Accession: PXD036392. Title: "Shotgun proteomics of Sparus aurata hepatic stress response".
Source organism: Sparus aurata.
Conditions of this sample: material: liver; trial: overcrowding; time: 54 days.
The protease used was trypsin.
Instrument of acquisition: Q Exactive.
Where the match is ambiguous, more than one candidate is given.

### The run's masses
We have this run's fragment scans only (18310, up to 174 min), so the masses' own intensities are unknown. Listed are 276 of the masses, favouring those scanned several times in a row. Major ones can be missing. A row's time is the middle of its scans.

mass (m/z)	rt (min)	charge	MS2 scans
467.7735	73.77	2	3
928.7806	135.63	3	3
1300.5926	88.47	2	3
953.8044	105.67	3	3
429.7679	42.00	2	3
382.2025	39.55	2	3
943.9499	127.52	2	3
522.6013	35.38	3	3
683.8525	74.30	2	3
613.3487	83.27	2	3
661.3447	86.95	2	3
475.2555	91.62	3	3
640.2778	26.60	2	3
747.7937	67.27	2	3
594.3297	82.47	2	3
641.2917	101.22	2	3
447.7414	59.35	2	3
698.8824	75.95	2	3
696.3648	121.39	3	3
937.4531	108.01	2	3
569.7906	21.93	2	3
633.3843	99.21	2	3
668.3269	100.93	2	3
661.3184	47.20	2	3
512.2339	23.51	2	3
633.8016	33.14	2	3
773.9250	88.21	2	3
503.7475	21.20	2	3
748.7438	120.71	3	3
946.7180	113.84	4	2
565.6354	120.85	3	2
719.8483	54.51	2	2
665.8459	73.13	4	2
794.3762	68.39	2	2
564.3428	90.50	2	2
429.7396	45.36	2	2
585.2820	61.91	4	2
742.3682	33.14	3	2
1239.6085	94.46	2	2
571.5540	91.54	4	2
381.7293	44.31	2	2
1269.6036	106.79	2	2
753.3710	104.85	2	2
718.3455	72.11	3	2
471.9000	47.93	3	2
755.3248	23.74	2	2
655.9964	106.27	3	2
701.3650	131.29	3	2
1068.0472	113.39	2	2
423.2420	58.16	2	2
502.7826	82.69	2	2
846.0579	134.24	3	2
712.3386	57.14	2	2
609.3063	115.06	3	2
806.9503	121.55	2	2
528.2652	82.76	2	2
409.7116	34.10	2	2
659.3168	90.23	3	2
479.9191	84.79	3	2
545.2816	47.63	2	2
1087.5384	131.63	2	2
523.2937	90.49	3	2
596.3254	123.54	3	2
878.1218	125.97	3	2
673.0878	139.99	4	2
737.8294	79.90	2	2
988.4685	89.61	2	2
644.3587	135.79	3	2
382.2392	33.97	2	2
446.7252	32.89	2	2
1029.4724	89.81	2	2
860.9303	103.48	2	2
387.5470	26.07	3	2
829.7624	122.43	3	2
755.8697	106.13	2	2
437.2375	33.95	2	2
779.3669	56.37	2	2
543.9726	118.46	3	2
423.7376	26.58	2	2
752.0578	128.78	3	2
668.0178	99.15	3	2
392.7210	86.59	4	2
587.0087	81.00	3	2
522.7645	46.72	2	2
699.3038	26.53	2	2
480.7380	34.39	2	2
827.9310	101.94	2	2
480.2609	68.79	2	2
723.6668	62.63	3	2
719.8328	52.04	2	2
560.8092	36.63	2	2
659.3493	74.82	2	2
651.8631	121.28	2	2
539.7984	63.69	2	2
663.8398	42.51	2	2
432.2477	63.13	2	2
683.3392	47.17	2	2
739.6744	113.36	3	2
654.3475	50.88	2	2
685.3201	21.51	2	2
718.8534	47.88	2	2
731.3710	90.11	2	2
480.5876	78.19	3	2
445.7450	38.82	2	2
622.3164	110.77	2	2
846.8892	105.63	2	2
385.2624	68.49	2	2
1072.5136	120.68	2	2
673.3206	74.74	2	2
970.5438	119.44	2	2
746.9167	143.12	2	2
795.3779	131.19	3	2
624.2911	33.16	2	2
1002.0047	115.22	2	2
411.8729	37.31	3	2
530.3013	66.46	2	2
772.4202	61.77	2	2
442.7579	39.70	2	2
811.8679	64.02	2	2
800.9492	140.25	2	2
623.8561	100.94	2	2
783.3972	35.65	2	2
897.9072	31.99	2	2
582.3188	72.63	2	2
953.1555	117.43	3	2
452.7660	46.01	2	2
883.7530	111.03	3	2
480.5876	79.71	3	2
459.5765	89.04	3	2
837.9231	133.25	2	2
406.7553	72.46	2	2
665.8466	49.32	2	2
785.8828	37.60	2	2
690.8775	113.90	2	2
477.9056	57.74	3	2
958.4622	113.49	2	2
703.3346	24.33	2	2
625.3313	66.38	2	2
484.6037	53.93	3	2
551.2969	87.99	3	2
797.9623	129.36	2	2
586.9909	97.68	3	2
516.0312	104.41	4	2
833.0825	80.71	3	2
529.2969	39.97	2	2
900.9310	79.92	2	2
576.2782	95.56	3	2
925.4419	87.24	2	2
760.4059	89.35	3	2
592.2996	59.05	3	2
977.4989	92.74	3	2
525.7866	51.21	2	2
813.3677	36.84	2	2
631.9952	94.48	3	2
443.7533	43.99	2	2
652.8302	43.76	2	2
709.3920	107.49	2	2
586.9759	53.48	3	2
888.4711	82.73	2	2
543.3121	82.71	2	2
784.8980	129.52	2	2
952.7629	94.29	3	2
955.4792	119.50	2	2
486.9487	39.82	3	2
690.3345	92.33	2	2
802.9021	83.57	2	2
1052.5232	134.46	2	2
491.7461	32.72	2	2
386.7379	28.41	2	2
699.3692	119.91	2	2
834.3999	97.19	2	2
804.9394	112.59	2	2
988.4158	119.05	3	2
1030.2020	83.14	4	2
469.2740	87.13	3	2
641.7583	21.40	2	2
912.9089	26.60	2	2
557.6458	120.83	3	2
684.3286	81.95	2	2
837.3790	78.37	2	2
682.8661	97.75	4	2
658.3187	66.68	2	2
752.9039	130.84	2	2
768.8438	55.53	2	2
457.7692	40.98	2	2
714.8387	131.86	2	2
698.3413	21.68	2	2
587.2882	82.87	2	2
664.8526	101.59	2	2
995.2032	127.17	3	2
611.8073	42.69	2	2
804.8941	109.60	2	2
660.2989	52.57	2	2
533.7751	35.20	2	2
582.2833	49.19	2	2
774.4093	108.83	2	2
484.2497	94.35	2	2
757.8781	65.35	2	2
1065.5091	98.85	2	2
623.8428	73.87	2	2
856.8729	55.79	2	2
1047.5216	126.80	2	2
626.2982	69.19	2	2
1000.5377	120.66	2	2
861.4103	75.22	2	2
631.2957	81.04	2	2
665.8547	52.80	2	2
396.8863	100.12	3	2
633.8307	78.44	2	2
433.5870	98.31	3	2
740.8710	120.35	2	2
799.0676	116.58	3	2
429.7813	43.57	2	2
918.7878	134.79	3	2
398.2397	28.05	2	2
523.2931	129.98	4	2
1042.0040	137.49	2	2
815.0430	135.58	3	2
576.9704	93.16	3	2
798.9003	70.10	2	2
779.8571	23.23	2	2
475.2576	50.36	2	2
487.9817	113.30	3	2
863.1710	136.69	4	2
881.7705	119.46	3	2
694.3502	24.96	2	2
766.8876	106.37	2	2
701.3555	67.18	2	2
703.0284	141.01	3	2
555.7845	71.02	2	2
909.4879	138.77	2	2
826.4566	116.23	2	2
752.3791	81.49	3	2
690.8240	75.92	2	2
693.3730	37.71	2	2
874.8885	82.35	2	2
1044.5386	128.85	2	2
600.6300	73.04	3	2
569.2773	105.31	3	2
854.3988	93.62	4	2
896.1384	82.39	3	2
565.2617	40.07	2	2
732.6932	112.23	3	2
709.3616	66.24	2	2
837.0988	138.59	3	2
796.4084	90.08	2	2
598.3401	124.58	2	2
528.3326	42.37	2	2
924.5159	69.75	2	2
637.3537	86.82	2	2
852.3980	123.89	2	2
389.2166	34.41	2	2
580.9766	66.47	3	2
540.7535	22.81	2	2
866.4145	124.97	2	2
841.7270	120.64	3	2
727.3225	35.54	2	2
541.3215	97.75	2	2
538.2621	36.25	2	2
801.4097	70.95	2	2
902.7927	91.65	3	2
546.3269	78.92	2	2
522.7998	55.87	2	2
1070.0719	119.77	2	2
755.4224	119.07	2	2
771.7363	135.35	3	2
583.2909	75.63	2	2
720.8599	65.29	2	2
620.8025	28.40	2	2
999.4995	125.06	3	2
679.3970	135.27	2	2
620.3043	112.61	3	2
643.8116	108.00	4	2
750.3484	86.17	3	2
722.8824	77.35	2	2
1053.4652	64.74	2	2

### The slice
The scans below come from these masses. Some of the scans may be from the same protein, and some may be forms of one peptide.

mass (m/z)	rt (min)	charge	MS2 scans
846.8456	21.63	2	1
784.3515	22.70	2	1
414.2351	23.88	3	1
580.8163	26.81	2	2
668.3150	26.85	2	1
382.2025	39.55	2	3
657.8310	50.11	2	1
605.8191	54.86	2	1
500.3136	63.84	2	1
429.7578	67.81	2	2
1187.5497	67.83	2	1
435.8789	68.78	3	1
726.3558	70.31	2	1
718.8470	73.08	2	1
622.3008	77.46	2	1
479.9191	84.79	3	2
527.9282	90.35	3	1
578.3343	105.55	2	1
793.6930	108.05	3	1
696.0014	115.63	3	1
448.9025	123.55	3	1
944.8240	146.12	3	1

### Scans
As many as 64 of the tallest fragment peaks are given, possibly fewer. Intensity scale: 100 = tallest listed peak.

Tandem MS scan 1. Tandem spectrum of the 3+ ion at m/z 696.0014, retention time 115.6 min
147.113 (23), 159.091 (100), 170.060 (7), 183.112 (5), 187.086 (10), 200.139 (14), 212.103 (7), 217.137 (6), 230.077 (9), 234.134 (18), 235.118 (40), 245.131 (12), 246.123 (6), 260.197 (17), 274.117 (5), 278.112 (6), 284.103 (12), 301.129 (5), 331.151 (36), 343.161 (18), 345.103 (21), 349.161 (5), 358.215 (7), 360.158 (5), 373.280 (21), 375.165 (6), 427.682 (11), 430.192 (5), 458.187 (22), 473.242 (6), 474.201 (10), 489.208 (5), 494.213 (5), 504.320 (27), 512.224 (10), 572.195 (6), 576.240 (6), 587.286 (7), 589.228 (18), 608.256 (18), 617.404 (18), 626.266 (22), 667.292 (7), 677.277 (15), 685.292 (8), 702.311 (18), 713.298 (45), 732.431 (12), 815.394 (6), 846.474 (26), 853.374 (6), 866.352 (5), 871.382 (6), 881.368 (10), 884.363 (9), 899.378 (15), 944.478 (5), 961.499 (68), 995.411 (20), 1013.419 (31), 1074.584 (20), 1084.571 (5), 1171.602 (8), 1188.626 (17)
Suggested sequence: unidentified
Several fragments fit a peptide of similar m/z: HPNYNSWNIDNDIMLIK (3+, m/z 696.34): y1 147.113, b2 235.118, y2 260.197, b3 349.161, y3 373.280, y4 504.320, b4 512.224, y5 617.404, b5 626.266, b6 713.298, y6 732.431, y7 846.474, b7 899.378, y8 961.499, b8 1013.419, y9 1074.584, y10 1188.626

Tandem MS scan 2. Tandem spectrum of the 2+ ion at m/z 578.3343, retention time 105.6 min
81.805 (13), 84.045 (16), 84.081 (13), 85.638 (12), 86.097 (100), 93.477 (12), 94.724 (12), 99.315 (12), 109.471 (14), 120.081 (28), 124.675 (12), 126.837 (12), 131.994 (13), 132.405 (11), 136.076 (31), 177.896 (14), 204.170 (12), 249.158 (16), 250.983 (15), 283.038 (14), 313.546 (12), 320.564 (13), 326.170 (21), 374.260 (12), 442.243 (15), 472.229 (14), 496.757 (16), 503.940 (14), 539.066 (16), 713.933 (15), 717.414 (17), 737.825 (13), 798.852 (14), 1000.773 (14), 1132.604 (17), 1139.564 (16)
Suggested sequence: DPIINITELK - 0.60
From: Proteasome activator complex subunit 3 (PSME3, A0A671XNC0), if the peptide is right
Annotation: {"84.045": "immonium E-H2O", "84.081": "immonium K-NH3", "86.097": "immonium L/I", "326.170": "b3", "717.414": "y6"}

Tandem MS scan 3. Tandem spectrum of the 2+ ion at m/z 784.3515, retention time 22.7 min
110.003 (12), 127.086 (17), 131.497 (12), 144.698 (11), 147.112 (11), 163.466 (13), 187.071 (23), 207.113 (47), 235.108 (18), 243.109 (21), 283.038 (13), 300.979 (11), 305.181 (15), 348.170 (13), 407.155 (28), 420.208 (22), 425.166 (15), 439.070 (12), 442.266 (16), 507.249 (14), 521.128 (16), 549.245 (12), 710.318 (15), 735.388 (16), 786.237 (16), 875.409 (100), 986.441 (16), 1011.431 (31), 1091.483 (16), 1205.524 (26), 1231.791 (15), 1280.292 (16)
Suggested sequence: SFQNSEPTQEDSAK - 0.90
From: Diacylglycerol kinase (DGKA, A0A671VIG8)
Annotation: {"147.112": "y1", "207.113": "a2", "235.108": "b2", "243.109": "int QN", "305.181": "y3", "420.208": "y4", "549.245": "y5", "875.409": "y8", "986.441": "y9-H2O", "1091.483": "y10", "1205.524": "y11"}

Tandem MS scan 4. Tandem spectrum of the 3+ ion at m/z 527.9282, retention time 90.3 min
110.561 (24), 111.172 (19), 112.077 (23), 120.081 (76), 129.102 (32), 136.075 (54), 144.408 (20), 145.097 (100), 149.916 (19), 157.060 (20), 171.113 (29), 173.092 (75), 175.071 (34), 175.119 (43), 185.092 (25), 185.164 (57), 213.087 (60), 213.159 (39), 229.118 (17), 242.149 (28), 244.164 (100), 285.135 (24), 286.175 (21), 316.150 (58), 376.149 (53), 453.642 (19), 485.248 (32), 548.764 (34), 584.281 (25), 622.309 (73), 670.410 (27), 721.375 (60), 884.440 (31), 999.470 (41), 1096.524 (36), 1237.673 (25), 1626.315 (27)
Suggested sequence: SDLVAPDYVHFYR - 0.99
From: Ig-like domain-containing protein (LOC115589970, A0A671V6C9)
Annotation: {"120.081": "immonium F", "136.075": "immonium Y", "171.113": "int VA", "175.071": "a2", "175.119": "y1", "185.092": "int PD-CO", "185.164": "int LV-CO", "213.087": "int PD", "213.159": "int LV", "229.118": "int DL", "285.135": "int HF", "316.150": "b3", "376.149": "int PDY", "485.248": "y3", "548.764": "y8 2+", "584.281": "y9 2+", "622.309": "y4", "721.375": "y5", "884.440": "y6", "999.470": "y7", "1096.524": "y8"}

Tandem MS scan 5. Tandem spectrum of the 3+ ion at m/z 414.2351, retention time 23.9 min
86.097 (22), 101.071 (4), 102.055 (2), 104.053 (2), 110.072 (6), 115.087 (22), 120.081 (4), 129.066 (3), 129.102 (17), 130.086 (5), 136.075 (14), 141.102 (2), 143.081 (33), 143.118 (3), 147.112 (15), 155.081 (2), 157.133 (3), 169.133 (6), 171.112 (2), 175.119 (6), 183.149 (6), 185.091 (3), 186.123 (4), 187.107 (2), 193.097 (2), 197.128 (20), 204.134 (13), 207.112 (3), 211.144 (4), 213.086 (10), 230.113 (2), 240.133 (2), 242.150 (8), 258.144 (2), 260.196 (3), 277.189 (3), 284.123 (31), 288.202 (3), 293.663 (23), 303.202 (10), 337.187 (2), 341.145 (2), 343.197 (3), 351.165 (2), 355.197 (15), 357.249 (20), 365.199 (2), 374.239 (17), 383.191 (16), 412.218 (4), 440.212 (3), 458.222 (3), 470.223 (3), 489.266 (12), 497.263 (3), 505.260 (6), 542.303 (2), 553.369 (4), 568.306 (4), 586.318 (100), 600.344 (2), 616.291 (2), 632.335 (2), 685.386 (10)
Suggested sequence: SPSPKAETPAKK - 0.65 or KEETQAPVPLK with an M+1 precursor - 0.15
From: Marker of proliferation Ki-67 (mki67, A0A671VH02), if the peptide is right
Annotation (top candidate): {"102.055": "immonium E", "129.102": "y1-H2O", "130.086": "y1-NH3", "147.112": "y1", "185.091": "b2", "240.133": "b5-H2O 2+", "351.165": "b4-H2O", "497.263": "b5", "568.306": "b6"}

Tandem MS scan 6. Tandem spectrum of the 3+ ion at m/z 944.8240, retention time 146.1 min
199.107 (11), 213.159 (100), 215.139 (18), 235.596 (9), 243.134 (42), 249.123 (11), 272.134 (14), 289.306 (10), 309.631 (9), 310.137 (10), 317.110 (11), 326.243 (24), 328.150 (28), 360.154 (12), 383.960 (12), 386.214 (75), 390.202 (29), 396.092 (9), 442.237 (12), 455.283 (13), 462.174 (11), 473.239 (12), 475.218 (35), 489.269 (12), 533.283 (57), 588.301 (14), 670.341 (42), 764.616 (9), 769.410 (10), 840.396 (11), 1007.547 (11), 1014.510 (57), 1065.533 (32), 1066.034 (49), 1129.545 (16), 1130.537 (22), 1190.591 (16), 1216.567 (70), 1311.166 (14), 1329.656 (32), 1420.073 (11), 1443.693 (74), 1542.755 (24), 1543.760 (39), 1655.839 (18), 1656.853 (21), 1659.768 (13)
Suggested sequence: LVIEFTPTEFLVNLSDGSTVHFPNR - 0.99
From: Galectin (LOC115593027, A0A671VC70)
Annotation: {"199.107": "int TP", "213.159": "b2", "215.139": "int IE-CO", "243.134": "int IE", "249.123": "int FT", "272.134": "y2-NH3", "310.137": "int PTE-H2O", "326.243": "b3", "328.150": "int PTE", "386.214": "y3", "390.202": "int IEF", "455.283": "b4", "475.218": "int EFTP", "489.269": "int VIEF", "533.283": "y4", "588.301": "int PTEFL", "670.341": "y5", "769.410": "y6", "1014.510": "y9", "1065.533": "y19 2+", "1066.034": "y19 2+ isotope", "1129.545": "y10", "1216.567": "y11", "1329.656": "y12", "1443.693": "y13", "1542.755": "y14", "1543.760": "y14 isotope", "1655.839": "y15", "1656.853": "y15 isotope"}

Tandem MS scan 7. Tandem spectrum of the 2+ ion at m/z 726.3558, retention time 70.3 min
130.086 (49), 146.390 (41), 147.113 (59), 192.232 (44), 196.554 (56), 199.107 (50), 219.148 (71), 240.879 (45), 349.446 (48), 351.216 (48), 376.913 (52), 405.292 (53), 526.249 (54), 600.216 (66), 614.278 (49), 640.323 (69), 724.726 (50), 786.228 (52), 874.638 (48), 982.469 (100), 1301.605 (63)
Suggested sequence: no reliable match

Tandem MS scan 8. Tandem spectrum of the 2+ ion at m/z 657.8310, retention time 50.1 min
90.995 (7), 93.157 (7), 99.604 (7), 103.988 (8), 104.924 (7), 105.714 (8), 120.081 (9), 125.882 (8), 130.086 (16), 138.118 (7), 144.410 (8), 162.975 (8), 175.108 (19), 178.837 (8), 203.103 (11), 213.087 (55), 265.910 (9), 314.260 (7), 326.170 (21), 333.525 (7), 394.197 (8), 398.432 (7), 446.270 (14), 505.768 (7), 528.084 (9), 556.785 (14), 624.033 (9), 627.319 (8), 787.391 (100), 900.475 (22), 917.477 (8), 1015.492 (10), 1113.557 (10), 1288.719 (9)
Suggested sequence: TTPDLPEDATVR - 0.90
From: Ig-like domain-containing protein (LOC115589970, A0A671V6C9)
Annotation: {"175.108": "a2", "203.103": "b2", "213.087": "int PD", "326.170": "int PDL", "394.197": "y7 2+", "446.270": "y4", "556.785": "y10 2+", "787.391": "y7", "900.475": "y8", "1015.492": "y9"}

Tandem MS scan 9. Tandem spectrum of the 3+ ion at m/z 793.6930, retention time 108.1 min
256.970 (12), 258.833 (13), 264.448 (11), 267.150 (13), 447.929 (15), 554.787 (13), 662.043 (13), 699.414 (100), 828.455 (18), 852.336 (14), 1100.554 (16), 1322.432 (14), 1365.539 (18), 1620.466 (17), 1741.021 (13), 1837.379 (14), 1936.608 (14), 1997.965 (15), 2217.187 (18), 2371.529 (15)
Suggested sequence: WYDRDDPSGTGDWEPLSNLR - 0.60
From: WxxW domain-containing protein (LOC115573656, A0A671WFM9), if the peptide is right
Annotation: {"699.414": "y6", "828.455": "y7", "1365.539": "b12"}

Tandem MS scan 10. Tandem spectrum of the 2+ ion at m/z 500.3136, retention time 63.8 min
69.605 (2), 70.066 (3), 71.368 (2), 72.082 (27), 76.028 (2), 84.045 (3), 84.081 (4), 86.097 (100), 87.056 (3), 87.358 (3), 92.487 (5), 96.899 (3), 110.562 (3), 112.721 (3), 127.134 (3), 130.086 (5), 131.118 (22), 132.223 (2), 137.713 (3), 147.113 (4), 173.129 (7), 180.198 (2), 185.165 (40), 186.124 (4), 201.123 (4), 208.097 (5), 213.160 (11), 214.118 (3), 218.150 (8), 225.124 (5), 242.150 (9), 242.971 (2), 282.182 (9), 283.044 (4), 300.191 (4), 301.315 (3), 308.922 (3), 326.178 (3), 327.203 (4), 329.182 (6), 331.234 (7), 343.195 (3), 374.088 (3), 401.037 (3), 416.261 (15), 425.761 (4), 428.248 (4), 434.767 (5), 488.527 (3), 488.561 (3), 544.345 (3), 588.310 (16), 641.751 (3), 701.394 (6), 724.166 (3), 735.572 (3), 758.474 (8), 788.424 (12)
Suggested sequence: LQTLNVLAK - 0.99
From: Bactericidal permeability-increasing protein (LOC115583869, A0A671Z349)
Annotation: {"72.082": "immonium V", "84.045": "immonium Q-NH3", "84.081": "immonium K-NH3", "86.097": "immonium L/I", "87.056": "immonium N", "130.086": "y1-NH3", "147.113": "y1", "186.124": "int NV-CO", "201.123": "y2-NH3", "214.118": "int NV", "218.150": "y2", "225.124": "b2-NH3", "242.150": "b2", "327.203": "int LNV", "329.182": "int TLN", "331.234": "y3", "343.195": "b3", "428.248": "int TLNV", "434.767": "y8-H2O 2+", "544.345": "y5", "758.474": "y7"}
Probable second peptide in the scan: VLSIGDGIAR (2+, m/z 500.79): b2 213.160, b3 300.191, y4 416.261, y6 588.310, y7 701.394, y8 788.424

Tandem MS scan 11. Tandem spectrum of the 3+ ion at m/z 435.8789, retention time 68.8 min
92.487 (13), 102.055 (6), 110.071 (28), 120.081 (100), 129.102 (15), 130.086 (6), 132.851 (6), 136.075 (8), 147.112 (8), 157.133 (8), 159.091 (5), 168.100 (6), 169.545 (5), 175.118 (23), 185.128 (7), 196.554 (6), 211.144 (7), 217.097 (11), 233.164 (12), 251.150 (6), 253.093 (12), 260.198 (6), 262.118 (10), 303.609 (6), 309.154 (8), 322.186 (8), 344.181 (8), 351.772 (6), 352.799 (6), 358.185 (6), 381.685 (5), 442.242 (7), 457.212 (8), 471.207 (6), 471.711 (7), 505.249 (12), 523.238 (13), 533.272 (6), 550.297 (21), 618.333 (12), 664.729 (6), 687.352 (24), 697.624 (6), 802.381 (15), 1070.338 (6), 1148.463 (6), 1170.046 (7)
Suggested sequence: IFNEDHDLFR - 0.99
From: Long-chain specific acyl-CoA dehydrogenase, mitochondrial (ACADL, A0A671WYB1)
Annotation: {"102.055": "immonium E", "110.071": "immonium H", "120.081": "immonium F", "175.118": "y1", "233.164": "a2", "253.093": "int DH", "262.118": "int FN", "322.186": "y2", "344.181": "y5 2+", "457.212": "y7-H2O 2+", "523.238": "y8 2+", "533.272": "y4-NH3", "550.297": "y4", "687.352": "y5", "802.381": "y6"}

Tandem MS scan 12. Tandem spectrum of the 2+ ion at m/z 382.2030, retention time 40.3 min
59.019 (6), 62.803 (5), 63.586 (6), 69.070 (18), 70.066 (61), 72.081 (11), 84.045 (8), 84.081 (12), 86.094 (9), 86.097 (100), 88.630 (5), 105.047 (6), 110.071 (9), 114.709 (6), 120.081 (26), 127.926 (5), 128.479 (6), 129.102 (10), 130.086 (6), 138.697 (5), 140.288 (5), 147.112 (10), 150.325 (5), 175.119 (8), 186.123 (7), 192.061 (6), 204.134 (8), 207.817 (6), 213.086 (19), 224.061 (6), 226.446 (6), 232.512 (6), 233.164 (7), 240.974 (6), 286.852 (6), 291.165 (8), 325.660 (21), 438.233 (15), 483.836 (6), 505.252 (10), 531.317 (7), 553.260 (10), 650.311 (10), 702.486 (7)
Suggested sequence: IPDFSGK - 0.99
From: Bactericidal permeability-increasing protein (LOC115583869, A0A671Z349)
Annotation: {"70.066": "immonium P", "84.081": "immonium K-NH3", "86.097": "immonium L/I", "120.081": "immonium F", "129.102": "y1-H2O", "130.086": "y1-NH3", "147.112": "y1", "186.123": "y2-H2O", "204.134": "y2", "213.086": "int PD", "291.165": "y3", "325.660": "y6 2+", "438.233": "y4", "553.260": "y5", "650.311": "y6"}

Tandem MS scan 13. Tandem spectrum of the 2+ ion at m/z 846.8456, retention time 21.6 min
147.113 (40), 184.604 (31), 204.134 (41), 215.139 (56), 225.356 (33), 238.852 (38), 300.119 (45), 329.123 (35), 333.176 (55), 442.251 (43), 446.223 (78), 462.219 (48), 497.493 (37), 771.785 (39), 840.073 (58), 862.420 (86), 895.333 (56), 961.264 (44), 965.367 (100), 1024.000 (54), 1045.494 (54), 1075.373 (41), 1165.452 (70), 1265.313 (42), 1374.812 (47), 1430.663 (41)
Suggested sequence: ELGNNAEASDDDEEGK - 0.90
From: Syntaxin 4 (STX4, A0A671WTD1)
Annotation: {"147.113": "y1", "204.134": "y2", "215.139": "a2", "333.176": "y3", "462.219": "y4", "965.367": "y9", "1165.452": "y11"}

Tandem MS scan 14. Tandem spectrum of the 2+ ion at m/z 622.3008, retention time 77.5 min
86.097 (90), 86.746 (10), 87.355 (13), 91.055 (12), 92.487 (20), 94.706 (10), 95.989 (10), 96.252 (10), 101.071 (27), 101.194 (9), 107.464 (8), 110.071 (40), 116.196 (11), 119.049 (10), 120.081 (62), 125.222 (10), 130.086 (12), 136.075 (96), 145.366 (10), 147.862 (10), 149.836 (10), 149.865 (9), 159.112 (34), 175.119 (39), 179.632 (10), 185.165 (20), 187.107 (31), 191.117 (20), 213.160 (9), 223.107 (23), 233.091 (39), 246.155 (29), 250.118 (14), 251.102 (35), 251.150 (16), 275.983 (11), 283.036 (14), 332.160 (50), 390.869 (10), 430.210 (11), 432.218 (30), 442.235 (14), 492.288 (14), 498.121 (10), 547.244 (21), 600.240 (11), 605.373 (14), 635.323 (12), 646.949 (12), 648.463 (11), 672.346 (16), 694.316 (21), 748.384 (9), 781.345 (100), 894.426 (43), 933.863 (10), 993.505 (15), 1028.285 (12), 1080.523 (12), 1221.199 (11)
Suggested sequence: YSVISFDGEAR - 0.99
From: Galectin (LOC115593027, A0A671VC70)
Annotation: {"86.097": "immonium L/I", "120.081": "immonium F", "136.075": "immonium Y", "159.112": "int SV-CO", "175.119": "y1", "185.165": "int VI-CO", "187.107": "int SV", "213.160": "int VI", "223.107": "a2", "233.091": "b2-H2O", "246.155": "y2", "251.102": "b2", "332.160": "b3-H2O", "432.218": "y4", "547.244": "y5", "694.316": "y6", "781.345": "y7", "894.426": "y8", "993.505": "y9", "1080.523": "y10"}

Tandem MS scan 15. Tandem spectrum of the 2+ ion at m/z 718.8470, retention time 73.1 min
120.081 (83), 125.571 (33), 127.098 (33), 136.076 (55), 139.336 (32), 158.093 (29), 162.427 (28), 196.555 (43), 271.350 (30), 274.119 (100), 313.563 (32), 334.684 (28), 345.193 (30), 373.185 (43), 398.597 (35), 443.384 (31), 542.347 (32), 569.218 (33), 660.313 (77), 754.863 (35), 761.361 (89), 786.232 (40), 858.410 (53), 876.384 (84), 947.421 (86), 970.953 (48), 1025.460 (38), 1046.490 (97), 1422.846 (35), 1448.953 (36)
Suggested sequence: GFSVVADTPEMQR - 0.90
From: LIM and SH3 domain protein 1 (LASP1, A0A671Y0I9)
Annotation: {"120.081": "immonium F", "158.093": "y1-NH3", "274.119": "b3-H2O", "373.185": "b4-H2O", "660.313": "y5", "761.361": "y6", "876.384": "y7", "947.421": "y8", "1046.490": "y9"}

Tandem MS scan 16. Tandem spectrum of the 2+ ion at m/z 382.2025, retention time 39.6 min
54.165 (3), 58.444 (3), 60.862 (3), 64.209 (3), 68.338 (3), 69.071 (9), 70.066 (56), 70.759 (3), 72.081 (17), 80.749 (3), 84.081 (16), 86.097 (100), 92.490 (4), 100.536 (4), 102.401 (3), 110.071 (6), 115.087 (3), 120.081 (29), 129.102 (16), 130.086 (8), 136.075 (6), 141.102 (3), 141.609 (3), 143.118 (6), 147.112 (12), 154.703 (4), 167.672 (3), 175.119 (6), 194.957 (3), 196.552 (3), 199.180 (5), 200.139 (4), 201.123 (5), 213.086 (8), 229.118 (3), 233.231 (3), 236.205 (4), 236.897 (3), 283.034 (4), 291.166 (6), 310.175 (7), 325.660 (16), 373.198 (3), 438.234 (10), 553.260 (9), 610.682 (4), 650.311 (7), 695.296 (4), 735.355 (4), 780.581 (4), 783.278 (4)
The same precursor as scan 12. The peaks in common include that scan's y1, y3, y4, y5, y6 and y6 2+.
Suggested sequence: IPDFSGK - 0.98
From: Bactericidal permeability-increasing protein (LOC115583869, A0A671Z349)
Annotation: {"70.066": "immonium P", "84.081": "immonium K-NH3", "86.097": "immonium L/I", "120.081": "immonium F", "129.102": "y1-H2O", "130.086": "y1-NH3", "147.112": "y1", "213.086": "int PD", "291.166": "y3", "325.660": "y6 2+", "373.198": "prec-H2O 2+", "438.234": "y4", "553.260": "y5", "650.311": "y6"}

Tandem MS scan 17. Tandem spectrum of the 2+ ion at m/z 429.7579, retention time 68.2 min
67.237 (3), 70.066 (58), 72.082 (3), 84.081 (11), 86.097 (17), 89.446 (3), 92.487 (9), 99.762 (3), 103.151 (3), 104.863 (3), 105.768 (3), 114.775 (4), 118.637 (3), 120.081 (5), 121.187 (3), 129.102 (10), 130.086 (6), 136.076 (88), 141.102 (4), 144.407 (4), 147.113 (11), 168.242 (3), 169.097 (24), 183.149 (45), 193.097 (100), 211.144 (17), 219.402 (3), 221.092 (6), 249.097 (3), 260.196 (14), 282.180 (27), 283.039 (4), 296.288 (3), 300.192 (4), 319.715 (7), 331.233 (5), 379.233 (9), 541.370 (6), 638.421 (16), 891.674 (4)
Suggested sequence: GYPLPALK - 0.98
From: Bactericidal permeability-increasing protein (LOC115583869, A0A671Z349)
Annotation: {"70.066": "immonium P", "84.081": "immonium K-NH3", "86.097": "immonium L/I", "129.102": "y1-H2O", "130.086": "y1-NH3", "136.076": "immonium Y", "141.102": "int PA-CO", "147.113": "y1", "169.097": "int PA", "183.149": "int PL-CO", "193.097": "a2", "211.144": "int PL", "221.092": "b2", "260.196": "y2", "282.180": "int LPA", "319.715": "y6 2+", "331.233": "y3", "379.233": "int PLPA", "541.370": "y5", "638.421": "y6"}

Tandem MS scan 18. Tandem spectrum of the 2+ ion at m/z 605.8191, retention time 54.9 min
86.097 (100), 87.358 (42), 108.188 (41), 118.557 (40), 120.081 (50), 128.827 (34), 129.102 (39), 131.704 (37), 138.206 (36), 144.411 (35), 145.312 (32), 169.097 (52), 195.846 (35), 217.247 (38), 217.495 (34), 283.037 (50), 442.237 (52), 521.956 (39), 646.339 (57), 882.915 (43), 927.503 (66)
Suggested sequence: APDPAIAEIGEK - 0.80
From: NUBP iron-sulfur cluster assembly factor 1, cytosolic (NUBP1, A0A671XUI6), if the peptide is right
Annotation: {"86.097": "immonium L/I", "129.102": "y1-H2O", "169.097": "b2", "646.339": "y6", "927.503": "y9"}

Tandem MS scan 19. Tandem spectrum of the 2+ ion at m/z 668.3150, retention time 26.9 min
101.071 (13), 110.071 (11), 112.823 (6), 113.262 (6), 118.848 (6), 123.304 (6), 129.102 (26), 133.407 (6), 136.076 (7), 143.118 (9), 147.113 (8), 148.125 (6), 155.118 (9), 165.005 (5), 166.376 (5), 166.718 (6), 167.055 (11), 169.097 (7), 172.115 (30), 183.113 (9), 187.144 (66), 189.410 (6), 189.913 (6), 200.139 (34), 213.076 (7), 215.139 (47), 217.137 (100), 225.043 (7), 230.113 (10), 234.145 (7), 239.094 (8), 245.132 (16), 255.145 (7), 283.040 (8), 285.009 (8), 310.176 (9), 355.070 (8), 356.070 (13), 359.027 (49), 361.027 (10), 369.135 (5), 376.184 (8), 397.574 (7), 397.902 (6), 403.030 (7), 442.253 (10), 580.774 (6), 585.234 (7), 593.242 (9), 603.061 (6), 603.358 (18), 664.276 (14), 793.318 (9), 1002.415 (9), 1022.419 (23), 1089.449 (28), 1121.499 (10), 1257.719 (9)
Suggested sequence: TLVTQEADEDSK - 0.99
From: Small ribosomal subunit protein mS31 (mrps31, A0A671YGW2)
Annotation: {"101.071": "immonium Q", "129.102": "y1-H2O", "147.113": "y1", "187.144": "a2", "215.139": "b2", "234.145": "y2", "593.242": "y5", "664.276": "y6", "793.318": "y7", "1022.419": "y9", "1121.499": "y10"}

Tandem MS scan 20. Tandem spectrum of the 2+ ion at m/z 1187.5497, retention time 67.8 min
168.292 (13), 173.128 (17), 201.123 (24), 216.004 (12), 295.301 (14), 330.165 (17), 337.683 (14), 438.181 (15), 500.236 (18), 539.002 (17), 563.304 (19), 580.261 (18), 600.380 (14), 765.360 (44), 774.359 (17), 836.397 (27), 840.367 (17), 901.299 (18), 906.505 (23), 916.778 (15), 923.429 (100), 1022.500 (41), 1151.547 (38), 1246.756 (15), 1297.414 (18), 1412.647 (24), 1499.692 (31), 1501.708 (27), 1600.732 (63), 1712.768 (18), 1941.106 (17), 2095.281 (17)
Suggested sequence: TVETSQQTSNFEVSASDSIESK - 0.99
From: Neoverrucotoxin subunit beta-like (LOC115571486, A0A671Y414)
Annotation: {"173.128": "a2", "201.123": "b2", "330.165": "b3", "500.236": "b5-H2O", "563.304": "y5", "765.360": "y7", "774.359": "b7", "836.397": "y8", "923.429": "y9", "1022.500": "y10", "1151.547": "y11", "1412.647": "y13", "1499.692": "y14", "1600.732": "y15"}

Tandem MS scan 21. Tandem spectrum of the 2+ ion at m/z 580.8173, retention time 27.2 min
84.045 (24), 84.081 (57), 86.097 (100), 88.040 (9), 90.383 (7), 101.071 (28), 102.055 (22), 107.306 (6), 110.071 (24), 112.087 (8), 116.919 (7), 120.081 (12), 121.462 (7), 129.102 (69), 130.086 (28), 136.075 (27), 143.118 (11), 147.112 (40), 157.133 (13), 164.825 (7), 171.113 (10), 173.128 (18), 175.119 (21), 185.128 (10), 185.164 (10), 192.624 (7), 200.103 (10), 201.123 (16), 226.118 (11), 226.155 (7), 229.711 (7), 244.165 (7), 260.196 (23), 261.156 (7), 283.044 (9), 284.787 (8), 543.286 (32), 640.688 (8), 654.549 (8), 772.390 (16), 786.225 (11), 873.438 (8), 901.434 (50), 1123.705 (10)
Suggested sequence: unknown

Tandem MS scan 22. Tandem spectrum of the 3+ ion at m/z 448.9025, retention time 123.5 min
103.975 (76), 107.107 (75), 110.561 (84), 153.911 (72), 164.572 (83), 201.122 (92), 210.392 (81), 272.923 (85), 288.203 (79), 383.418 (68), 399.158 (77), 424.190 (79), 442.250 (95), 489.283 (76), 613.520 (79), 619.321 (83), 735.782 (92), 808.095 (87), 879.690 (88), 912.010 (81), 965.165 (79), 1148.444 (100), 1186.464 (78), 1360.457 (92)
Suggested sequence: unidentified

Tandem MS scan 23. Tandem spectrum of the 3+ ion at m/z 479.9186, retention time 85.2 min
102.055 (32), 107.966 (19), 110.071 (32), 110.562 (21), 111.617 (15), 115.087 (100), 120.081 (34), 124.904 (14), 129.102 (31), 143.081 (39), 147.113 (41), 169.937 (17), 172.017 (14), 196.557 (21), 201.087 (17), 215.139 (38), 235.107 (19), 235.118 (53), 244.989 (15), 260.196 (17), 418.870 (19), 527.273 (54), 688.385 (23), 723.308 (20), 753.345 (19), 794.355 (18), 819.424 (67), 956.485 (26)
Suggested sequence: AAELPHMDIEALK - 0.99
From: Ribosomal protein (RPL10A, A0A671YH18)
Annotation: {"102.055": "immonium E", "110.071": "immonium H", "115.087": "a2", "129.102": "y1-H2O", "143.081": "b2", "147.113": "y1", "201.087": "int AE", "235.118": "int PH", "260.196": "y2", "527.273": "y9 2+", "688.385": "y6", "723.308": "int PHMDIE", "819.424": "y7", "956.485": "y8"}

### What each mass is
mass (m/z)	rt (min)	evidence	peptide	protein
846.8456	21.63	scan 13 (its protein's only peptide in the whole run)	ELGNNAEASDDDEEGK	STX4 (rests on one peptide)
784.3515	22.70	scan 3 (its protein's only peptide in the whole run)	SFQNSEPTQEDSAK	DGKA (rests on one peptide)
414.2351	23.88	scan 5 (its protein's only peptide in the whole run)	SPSPKAETPAKK (uncertain)	mki67, if the peptide is right (rests on one peptide)
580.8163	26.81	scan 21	unlabelled	-
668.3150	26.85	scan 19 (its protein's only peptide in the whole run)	TLVTQEADEDSK	mrps31 (rests on one peptide)
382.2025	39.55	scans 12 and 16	IPDFSGK	Bactericidal permeability-increasing protein (A0A671Z349)
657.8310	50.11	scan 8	TTPDLPEDATVR	Ig-like domain-containing protein (A0A671V6C9)
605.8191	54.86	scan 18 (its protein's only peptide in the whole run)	APDPAIAEIGEK (uncertain)	NUBP1, if the peptide is right (rests on one peptide)
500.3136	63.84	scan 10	LQTLNVLAK	Bactericidal permeability-increasing protein (A0A671Z349)
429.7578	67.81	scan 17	GYPLPALK	Bactericidal permeability-increasing protein (A0A671Z349)
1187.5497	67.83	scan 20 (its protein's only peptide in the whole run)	TVETSQQTSNFEVSASDSIESK	Neoverrucotoxin subunit beta-like (A0A671Y414) (rests on one peptide)
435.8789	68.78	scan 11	IFNEDHDLFR	ACADL
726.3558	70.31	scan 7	unlabelled	-
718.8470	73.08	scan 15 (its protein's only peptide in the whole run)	GFSVVADTPEMQR	LASP1 (rests on one peptide)
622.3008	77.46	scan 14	YSVISFDGEAR	Galectin (A0A671VC70)
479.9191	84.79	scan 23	AAELPHMDIEALK	RPL10A
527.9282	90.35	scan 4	SDLVAPDYVHFYR	Ig-like domain-containing protein (A0A671V6C9)
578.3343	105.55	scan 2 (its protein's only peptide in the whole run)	DPIINITELK (uncertain)	PSME3, if the peptide is right (rests on one peptide)
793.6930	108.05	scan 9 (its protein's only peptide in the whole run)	WYDRDDPSGTGDWEPLSNLR (uncertain)	WxxW domain-containing protein (A0A671WFM9), if the peptide is right (rests on one peptide)
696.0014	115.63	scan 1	unlabelled	-
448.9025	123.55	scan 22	unlabelled	-
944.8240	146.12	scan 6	LVIEFTPTEFLVNLSDGSTVHFPNR	Galectin (A0A671VC70)

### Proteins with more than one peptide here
- Scans 4 and 8: 2 peptides of Ig-like domain-containing protein (LOC115589970, A0A671V6C9). These scans cover residues 1028-1040 and 1393-1404 of its 1547 residues.
- Scans 6 and 14: 2 peptides of Galectin (LOC115593027, A0A671VC70). These scans cover residues 100-124 and 130-140 of its 147 residues.
- Scans 10, 12, 16 and 17: 3 peptides of Bactericidal permeability-increasing protein (LOC115583869, A0A671Z349). These scans cover residues 52-58, 205-213 and 438-445 of its 471 residues.